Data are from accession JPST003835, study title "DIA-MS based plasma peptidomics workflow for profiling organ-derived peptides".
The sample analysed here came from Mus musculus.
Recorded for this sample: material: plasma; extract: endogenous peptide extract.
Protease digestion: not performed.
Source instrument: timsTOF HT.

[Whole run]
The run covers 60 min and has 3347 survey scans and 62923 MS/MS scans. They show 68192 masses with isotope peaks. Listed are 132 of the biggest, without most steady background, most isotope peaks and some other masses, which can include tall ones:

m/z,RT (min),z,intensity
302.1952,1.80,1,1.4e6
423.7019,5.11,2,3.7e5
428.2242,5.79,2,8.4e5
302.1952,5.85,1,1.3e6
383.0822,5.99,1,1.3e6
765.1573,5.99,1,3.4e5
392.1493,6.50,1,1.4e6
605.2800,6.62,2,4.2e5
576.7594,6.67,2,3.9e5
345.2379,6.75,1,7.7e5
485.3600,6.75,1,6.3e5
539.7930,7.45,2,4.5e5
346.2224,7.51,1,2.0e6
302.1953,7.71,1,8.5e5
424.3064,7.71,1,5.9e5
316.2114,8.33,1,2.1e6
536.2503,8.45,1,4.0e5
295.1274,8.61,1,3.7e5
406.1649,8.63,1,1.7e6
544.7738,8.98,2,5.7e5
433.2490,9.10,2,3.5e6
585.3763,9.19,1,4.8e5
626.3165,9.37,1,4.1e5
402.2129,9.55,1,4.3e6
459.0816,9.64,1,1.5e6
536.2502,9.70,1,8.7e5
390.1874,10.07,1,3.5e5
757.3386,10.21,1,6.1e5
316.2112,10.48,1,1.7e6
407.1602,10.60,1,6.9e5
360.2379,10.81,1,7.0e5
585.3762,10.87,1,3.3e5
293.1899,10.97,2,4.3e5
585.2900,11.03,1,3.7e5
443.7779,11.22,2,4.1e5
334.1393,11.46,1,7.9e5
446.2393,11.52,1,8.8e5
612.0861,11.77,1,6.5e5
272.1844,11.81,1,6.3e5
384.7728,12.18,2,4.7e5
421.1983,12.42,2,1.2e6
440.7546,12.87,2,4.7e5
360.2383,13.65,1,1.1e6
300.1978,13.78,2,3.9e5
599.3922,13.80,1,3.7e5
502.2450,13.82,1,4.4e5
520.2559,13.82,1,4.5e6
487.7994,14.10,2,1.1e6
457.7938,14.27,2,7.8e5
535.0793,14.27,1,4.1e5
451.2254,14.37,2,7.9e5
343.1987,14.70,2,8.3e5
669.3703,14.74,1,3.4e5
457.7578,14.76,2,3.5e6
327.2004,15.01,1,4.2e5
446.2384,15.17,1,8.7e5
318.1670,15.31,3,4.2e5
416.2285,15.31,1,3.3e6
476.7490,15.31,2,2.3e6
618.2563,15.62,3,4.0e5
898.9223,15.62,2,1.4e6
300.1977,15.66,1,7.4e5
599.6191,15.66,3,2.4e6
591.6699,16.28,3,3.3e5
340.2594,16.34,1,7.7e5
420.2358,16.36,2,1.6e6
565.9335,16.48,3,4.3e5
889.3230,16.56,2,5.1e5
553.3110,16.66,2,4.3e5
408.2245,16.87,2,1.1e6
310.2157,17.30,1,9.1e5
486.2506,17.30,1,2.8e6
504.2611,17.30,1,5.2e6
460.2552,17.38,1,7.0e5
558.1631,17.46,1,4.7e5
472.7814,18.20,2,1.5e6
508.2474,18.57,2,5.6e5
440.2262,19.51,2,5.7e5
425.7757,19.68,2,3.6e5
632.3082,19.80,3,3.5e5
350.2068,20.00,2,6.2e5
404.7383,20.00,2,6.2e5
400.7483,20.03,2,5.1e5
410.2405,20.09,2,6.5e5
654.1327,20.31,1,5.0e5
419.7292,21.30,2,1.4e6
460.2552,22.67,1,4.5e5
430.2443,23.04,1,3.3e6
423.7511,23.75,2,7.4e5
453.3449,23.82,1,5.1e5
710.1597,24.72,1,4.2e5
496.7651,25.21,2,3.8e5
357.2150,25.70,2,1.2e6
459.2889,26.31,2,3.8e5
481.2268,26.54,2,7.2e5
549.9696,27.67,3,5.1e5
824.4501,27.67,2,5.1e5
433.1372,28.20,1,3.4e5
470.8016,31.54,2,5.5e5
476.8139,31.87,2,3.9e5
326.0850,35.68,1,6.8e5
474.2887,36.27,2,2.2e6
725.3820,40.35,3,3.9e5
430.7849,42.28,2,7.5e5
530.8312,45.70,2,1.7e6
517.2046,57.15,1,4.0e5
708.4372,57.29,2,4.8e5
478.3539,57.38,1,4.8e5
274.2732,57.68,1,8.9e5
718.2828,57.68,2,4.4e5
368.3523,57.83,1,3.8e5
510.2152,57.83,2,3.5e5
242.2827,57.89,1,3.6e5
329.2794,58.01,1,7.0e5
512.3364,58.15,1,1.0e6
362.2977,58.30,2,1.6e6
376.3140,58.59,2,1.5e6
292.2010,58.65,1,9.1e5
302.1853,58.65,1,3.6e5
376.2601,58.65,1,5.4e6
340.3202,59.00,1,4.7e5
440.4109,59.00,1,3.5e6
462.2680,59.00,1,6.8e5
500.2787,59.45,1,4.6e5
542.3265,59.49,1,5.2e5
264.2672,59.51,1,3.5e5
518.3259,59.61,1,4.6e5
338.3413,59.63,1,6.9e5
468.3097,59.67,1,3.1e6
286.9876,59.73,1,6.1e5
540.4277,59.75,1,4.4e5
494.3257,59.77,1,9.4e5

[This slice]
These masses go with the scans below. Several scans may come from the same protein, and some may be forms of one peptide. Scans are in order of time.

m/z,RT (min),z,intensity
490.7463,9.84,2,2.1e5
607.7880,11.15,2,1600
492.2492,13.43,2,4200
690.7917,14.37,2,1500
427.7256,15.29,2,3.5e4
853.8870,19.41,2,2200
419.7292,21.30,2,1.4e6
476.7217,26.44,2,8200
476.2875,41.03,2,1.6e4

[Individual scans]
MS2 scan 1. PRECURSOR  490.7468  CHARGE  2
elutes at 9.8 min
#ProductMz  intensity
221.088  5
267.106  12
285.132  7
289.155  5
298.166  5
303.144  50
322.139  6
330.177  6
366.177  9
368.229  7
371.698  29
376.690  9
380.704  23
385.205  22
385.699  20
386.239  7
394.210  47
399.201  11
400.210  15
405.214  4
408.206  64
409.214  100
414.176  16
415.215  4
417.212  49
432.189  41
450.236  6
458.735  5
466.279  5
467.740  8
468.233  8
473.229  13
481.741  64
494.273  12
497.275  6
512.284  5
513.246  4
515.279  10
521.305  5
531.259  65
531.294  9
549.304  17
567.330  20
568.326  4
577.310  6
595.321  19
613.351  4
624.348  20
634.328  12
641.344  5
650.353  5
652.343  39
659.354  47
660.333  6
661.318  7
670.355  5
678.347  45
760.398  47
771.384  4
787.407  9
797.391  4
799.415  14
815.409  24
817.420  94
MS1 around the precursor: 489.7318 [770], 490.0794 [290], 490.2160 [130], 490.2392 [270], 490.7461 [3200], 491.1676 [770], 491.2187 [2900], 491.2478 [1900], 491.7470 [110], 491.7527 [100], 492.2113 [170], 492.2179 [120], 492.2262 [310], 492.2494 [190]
First choice: YGTKVEHF - 99%
Protein: Sterol carrier protein 2 (Scp2, P32020)
Assignments: 303.144 y2+ | 432.189 y3+ | 531.259 y4+ | 659.354 y5+ | 330.177 y5++ | 760.398 y6+ | 380.704 y6++ | 817.420 y7+ | 409.214 y7++ | 221.088 b2+ | 322.139 b3+ | 450.236 b4+ | 549.304 b5+ | 678.347 b6+ | 815.409 b7+ | 408.206 b7++ | 285.132 y2-H2O+ | 414.176 y3-H2O+ | 513.246 y4-H2O+ | 641.344 y5-H2O+ | 371.698 y6-H2O++ | 799.415 y7-H2O+ | 400.210 y7-H2O++ | 531.294 b5-H2O+ | 660.333 b6-H2O+ | 661.318 b6-NH3+ | 797.391 b7-H2O+ | 399.201 b7-H2O++ | 650.353 a6+ | 787.407 a7+ | 481.741 p-H2O++ | 366.177 internal VEH | 386.239 internal GTKV | 494.273 internal KVEH

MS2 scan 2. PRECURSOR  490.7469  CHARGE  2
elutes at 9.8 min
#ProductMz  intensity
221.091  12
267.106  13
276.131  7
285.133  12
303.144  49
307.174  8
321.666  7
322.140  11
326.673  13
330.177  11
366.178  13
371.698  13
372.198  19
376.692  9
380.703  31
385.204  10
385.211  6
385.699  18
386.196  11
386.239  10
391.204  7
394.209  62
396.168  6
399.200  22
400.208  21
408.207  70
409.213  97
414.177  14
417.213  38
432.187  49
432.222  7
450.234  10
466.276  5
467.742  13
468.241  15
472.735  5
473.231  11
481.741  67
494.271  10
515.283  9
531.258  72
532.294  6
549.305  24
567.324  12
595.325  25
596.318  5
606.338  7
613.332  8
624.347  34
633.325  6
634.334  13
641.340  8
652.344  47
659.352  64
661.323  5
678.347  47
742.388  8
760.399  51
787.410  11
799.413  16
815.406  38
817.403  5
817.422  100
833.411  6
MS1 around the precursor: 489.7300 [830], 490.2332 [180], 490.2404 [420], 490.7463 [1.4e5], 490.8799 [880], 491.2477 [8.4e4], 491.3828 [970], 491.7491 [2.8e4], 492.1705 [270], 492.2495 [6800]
Same precursor as scan 1 and at about the same time. Recurring here: that scan's y3+, y4+, y5+, y5++, y6+, y6++, y7+ and y7++.
First choice: YGTKVEHF - 99%
Protein: Sterol carrier protein 2 (Scp2, P32020)
Assignments: 303.144 y2+ | 432.187 y3+ | 531.258 y4+ | 659.352 y5+ | 330.177 y5++ | 760.399 y6+ | 380.703 y6++ | 817.422 y7+ | 409.213 y7++ | 221.091 b2+ | 322.140 b3+ | 450.234 b4+ | 549.305 b5+ | 678.347 b6+ | 815.406 b7+ | 408.207 b7++ | 285.133 y2-H2O+ | 414.177 y3-H2O+ | 641.340 y5-H2O+ | 321.666 y5-NH3++ | 742.388 y6-H2O+ | 371.698 y6-H2O++ | 799.413 y7-H2O+ | 400.208 y7-H2O++ | 432.222 b4-H2O+ | 661.323 b6-NH3+ | 399.200 b7-H2O++ | 787.410 a7+ | 481.741 p-H2O++ | 267.106 internal EH | 366.178 internal VEH | 386.239 internal GTKV | 494.271 internal KVEH

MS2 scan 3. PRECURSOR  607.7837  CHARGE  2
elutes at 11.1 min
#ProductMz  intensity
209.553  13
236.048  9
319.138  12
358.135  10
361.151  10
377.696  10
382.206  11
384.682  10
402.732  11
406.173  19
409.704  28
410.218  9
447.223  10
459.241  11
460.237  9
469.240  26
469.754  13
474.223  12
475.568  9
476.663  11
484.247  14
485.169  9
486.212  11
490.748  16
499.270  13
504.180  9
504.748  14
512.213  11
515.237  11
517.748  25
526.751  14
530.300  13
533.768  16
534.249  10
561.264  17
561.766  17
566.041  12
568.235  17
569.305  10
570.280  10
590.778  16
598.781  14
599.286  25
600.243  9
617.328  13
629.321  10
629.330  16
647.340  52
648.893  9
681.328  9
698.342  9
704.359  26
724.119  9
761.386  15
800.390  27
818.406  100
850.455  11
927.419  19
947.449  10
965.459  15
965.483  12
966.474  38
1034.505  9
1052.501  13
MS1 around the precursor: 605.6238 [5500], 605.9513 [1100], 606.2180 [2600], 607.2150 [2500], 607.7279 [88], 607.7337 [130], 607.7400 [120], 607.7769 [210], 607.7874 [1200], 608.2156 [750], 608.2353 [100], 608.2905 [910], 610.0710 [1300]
First choice: SSSKGSLGGGFSSG - 99%
Protein: Keratin, type I cytoskeletal 10 (KRT10, P13645, Homo sapiens) (or a close relative), a common contaminant
Assignments: 568.235 y7+ | 681.328 y8+ | 447.223 b5+ | 534.249 b6+ | 647.340 b7+ | 704.359 b8+ | 761.386 b9+ | 818.406 b10+ | 409.704 b10++ | 965.459 b11+ | 1052.501 b12+ | 526.751 b12++ | 570.280 b13++ | 629.321 b7-H2O+ | 800.390 b10-H2O+ | 947.449 b11-H2O+ | 1034.505 b12-H2O+ | 517.748 b12-H2O++ | 561.264 b13-H2O++ | 561.766 b13-NH3++ | 598.781 p-H2O++ | 319.138 internal GGGF

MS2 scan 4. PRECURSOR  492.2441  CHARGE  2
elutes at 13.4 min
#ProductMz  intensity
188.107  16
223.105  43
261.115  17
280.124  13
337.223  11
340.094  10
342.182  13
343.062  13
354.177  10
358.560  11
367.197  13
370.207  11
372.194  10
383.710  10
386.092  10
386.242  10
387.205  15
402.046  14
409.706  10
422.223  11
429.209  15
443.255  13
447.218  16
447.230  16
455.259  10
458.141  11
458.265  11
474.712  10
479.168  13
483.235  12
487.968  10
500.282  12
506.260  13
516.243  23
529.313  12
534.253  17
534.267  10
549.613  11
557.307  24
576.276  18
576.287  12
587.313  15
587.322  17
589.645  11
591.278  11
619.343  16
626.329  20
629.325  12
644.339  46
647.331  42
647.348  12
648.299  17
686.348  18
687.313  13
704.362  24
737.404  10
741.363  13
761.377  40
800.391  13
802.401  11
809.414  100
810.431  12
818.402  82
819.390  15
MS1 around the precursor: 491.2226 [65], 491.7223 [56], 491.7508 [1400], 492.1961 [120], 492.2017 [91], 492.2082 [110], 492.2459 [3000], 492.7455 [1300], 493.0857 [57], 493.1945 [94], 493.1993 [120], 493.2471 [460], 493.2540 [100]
Compared with scan 3, this peptide measures about 231.08 Da lighter. Recurring here: that scan's b5+, b6+, b7+, b8+, b9+, b10+ and b10++.
First choice: SSSKGSLGGGF - 98%
Protein: Keratin, type I cytoskeletal 10 (KRT10, P13645, Homo sapiens) (or a close relative), a common contaminant
Assignments: 223.105 y2+ | 280.124 y3+ | 809.414 y9+ | 447.218 b5+ | 534.253 b6+ | 647.331 b7+ | 704.362 b8+ | 761.377 b9+ | 818.402 b10+ | 409.706 b10++ | 576.276 y7-H2O+ | 372.194 b4-H2O+ | 429.209 b5-H2O+ | 516.243 b6-H2O+ | 629.325 b7-H2O+ | 686.348 b8-H2O+ | 800.391 b10-H2O+ | 506.260 a6+ | 619.343 a7+ | 483.235 p-H2O++ | 386.242 internal KGSL

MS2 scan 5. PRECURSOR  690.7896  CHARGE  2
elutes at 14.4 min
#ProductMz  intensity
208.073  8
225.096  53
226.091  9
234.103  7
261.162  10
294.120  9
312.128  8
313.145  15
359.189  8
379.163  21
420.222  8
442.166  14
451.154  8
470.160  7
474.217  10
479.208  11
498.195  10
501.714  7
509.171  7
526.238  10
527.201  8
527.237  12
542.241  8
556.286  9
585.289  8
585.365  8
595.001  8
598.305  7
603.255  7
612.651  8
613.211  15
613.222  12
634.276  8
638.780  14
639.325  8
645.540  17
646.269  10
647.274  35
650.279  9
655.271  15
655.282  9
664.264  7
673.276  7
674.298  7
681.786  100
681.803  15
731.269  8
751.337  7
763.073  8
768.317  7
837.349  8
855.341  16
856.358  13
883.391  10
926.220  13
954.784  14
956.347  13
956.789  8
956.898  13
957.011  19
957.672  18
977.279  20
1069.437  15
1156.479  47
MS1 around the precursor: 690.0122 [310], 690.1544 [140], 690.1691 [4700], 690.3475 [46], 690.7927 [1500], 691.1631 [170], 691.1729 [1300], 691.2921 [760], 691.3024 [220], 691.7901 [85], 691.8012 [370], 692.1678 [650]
First choice: SHSGEDIEFECK - 99%
Protein: Complement factor H-related protein C (Cfhr4, Q0KHD3)
Assignments: 379.163 y3+ | 526.238 y4+ | 655.271 y5+ | 883.391 y7+ | 1069.437 y9+ | 1156.479 y10+ | 647.274 y11++ | 225.096 b2+ | 312.128 b3+ | 498.195 b5+ | 613.222 b6+ | 855.341 b8+ | 501.714 b9++ | 751.337 y6-NH3+ | 294.120 b3-H2O+ | 837.349 b8-H2O+ | 681.786 p-H2O++ | 509.171 internal EFEC

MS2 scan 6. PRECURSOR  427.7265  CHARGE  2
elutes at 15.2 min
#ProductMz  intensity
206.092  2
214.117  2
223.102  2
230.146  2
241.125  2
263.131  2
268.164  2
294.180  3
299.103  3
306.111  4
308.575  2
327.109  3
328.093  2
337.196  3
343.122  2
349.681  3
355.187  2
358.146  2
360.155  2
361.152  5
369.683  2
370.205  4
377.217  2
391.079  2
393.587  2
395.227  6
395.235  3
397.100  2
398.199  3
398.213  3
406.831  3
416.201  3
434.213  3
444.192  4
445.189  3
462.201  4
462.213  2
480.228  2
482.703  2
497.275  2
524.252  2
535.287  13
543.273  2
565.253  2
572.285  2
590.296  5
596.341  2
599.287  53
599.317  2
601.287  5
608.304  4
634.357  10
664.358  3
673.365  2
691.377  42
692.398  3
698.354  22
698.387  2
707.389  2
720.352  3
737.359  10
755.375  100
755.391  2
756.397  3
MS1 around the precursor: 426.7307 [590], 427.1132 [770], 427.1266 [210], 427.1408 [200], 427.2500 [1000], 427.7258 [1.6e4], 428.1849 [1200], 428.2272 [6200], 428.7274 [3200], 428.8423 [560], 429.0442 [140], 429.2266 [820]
First choice: VGVGM(ox)TKF - 99%
Protein: Sterol carrier protein 2 (Scp2, P32020)
Assignments: 294.180 y2+ | 395.227 y3+ | 599.287 y5+ | 698.354 y6+ | 349.681 y6++ | 755.375 y7+ | 377.217 y3-H2O+ | 524.252 y4-H2O+ | 535.287 y5-CH4SO+ | 634.357 y6-CH4SO+ | 691.377 y7-CH4SO+ | 737.359 y7-H2O+ | 497.275 b6-CH4SO+ | 214.117 internal GVG | 306.111 internal GM(ox)T | 361.152 internal GVGM(ox)

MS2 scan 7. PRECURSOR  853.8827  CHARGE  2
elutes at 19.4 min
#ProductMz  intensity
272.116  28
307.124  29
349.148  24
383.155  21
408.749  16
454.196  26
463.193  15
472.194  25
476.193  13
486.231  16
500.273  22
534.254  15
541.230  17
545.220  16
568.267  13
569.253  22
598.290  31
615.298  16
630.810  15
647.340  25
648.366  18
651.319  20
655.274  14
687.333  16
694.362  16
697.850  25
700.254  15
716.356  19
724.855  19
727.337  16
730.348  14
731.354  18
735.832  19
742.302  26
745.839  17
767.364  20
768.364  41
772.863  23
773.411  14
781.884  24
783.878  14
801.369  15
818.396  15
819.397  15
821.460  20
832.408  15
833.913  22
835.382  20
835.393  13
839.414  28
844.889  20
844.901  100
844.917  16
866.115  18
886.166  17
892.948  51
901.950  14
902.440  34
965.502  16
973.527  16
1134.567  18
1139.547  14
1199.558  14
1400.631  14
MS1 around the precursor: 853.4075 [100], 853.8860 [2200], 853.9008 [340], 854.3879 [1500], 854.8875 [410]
Relative to scan 3, the neutral mass is about 492.20 Da heavier. Recurring here: scan 3's b6+, b7+ and b10+. Shifted by that mass, divided by the ion's charge: scan 3's b12++ to 772.863 (b18++ here).
First choice: SSSKGSLGGGFSSGGFSGGS - 99%
Protein: Keratin, type I cytoskeletal 10 (KRT10, P13645, Homo sapiens) (or a close relative), a common contaminant
Assignments: 307.124 y4+ | 454.196 y5+ | 655.274 y8+ | 742.302 y9+ | 534.254 b6+ | 647.340 b7+ | 818.396 b10+ | 1139.547 b13+ | 1400.631 b16+ | 772.863 b18++ | 801.369 b19++ | 687.333 b8-NH3+ | 735.832 b17-NH3++ | 844.889 p-H2O++ | 819.397 b10+ 13C

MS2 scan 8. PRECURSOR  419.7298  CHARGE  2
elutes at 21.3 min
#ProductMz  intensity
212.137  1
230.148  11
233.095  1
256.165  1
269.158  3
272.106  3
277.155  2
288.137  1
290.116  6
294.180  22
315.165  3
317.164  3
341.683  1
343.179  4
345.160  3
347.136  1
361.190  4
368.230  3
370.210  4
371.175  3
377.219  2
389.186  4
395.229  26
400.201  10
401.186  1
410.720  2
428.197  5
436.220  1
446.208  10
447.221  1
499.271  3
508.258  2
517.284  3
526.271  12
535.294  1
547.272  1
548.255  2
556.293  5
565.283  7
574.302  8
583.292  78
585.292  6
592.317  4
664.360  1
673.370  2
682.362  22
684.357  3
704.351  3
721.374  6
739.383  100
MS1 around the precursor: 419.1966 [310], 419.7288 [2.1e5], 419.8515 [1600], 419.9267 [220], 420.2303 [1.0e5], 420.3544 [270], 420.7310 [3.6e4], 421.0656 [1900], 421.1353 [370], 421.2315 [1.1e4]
Against scan 6, the neutral mass is about 15.99 Da lighter. Recurring here: scan 6's y2+ and y3+. Moved by the same mass, divided by the ion's charge: that scan's y5+ to 583.292, y6+ to 682.362, y6++ to 341.683, y7+ to 739.383.
First choice: VGVGMTKF - 99%
Protein: Sterol carrier protein 2 (Scp2, P32020)
Assignments: 294.180 y2+ | 395.229 y3+ | 526.271 y4+ | 583.292 y5+ | 682.362 y6+ | 341.683 y6++ | 739.383 y7+ | 256.165 b3+ | 673.370 b7+ | 277.155 y2-NH3+ | 377.219 y3-H2O+ | 508.258 y4-H2O+ | 565.283 y5-H2O+ | 664.360 y6-H2O+ | 721.374 y7-H2O+ | 361.190 y7-H2O++ | 410.720 p-H2O++ | 212.137 internal TK-H2O | 230.148 internal TK | 233.095 internal MT | 272.106 internal GMT-H2O | 288.137 internal VGM | 290.116 internal GMT | 345.160 internal GVGM | 389.186 internal VGMT

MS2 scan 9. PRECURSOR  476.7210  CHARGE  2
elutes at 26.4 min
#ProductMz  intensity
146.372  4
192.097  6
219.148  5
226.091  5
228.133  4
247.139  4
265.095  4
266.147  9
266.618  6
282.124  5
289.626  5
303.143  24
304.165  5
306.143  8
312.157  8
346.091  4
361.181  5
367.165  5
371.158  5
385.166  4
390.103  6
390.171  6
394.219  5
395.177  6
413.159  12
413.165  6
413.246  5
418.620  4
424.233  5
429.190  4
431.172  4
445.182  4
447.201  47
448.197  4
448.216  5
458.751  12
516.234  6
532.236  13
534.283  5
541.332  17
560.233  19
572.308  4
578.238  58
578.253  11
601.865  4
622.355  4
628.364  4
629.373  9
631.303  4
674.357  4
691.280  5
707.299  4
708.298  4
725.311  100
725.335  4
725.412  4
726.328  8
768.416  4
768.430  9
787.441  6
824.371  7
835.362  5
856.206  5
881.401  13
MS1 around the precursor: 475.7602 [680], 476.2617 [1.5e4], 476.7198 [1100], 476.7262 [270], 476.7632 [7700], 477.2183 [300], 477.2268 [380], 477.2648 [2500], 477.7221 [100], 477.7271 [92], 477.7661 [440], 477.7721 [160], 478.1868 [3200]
First choice: AGVFMGSHF - 99%
Protein: Ubiquitin-ribosomal protein eS31 fusion protein (Rps27a, P62983)
Assignments: 303.143 y2+ | 390.171 y3+ | 447.201 y4+ | 578.238 y5+ | 289.626 y5++ | 725.311 y6+ | 824.371 y7+ | 881.401 y8+ | 228.133 b3+ | 429.190 y4-H2O+ | 560.233 y5-H2O+ | 707.299 y6-H2O+ | 304.165 internal GVF | 413.159 internal MGSH

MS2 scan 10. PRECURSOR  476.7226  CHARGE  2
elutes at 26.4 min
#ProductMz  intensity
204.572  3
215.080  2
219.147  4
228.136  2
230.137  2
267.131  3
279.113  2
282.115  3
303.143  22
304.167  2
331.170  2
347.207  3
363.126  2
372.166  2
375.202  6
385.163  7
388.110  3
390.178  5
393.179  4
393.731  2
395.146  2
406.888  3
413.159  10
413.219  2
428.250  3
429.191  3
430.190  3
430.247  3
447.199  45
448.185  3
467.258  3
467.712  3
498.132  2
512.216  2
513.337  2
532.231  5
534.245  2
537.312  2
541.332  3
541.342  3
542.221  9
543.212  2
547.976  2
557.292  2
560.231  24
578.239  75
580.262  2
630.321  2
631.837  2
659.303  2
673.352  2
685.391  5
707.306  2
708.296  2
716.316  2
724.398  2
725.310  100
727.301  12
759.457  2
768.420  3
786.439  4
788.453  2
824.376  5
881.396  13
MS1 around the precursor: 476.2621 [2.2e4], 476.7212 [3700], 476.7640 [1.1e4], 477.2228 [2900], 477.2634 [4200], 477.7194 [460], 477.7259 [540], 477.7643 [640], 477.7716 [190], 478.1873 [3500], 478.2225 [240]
The same precursor as scan 9 and at about the same time. Recurring here: that scan's b3+, y2+, y3+, y4+, y5+, y6+, y7+ and y8+.
First choice: AGVFMGSHF - 99%
Protein: Ubiquitin-ribosomal protein eS31 fusion protein (Rps27a, P62983)
Assignments: 303.143 y2+ | 390.178 y3+ | 447.199 y4+ | 578.239 y5+ | 725.310 y6+ | 824.376 y7+ | 881.396 y8+ | 228.136 b3+ | 375.202 b4+ | 372.166 y3-H2O+ | 429.191 y4-H2O+ | 560.231 y5-H2O+ | 347.207 a4+ | 467.712 p-H2O++ | 304.167 internal GVF | 413.159 internal MGSH

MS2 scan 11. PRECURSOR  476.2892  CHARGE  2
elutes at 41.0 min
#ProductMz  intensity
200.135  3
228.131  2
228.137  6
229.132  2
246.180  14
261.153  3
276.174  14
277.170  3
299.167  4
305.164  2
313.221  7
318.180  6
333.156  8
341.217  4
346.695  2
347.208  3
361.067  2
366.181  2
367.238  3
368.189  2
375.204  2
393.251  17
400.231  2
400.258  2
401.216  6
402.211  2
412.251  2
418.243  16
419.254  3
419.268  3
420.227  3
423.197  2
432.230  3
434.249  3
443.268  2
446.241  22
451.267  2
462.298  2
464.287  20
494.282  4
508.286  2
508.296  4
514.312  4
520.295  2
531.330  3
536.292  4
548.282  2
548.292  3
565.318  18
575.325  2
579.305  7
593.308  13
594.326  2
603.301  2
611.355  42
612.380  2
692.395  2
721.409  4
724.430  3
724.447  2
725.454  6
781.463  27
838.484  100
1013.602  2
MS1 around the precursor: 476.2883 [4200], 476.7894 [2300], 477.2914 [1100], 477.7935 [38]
First choice: IGGIFAFKV - 99%
Protein: Sterol carrier protein 2 (Scp2, P32020)
Assignments: 246.180 y2+ | 393.251 y3+ | 464.287 y4+ | 611.355 y5+ | 724.447 y6+ | 781.463 y7+ | 838.484 y8+ | 228.137 b3+ | 341.217 b4+ | 594.326 y5-NH3+ | 276.174 internal FK | 318.180 internal GIF | 347.208 internal AFK | 366.181 internal FAF | 375.204 internal GGIF

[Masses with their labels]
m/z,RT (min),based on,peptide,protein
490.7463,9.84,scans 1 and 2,YGTKVEHF,Scp2
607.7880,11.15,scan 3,SSSKGSLGGGFSSG,"KRT10 of Homo sapiens (or a close relative), a contaminant"
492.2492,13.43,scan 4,SSSKGSLGGGF,"KRT10 of Homo sapiens (or a close relative), a contaminant"
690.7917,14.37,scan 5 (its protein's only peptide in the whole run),SHSGEDIEFECK,Cfhr4 (rests on one peptide)
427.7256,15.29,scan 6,VGVGM(ox)TKF,Scp2
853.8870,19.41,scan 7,SSSKGSLGGGFSSGGFSGGS,"KRT10 of Homo sapiens (or a close relative), a contaminant"
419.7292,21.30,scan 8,VGVGMTKF,Scp2
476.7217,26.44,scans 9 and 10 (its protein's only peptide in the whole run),AGVFMGSHF,Rps27a (rests on one peptide)
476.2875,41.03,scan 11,IGGIFAFKV,Scp2

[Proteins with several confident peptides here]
- Scans 1, 2, 6, 8 and 11: 3 peptides of Sterol carrier protein 2 (Scp2, P32020). These scans cover residues 17-24, 174-181 and 455-463 of its 547 residues.
- Scans 3, 4 and 7: 3 peptides of Keratin, type I cytoskeletal 10 (KRT10, P13645, Homo sapiens), a common contaminant. These scans cover residues 37-56 of its 584 residues.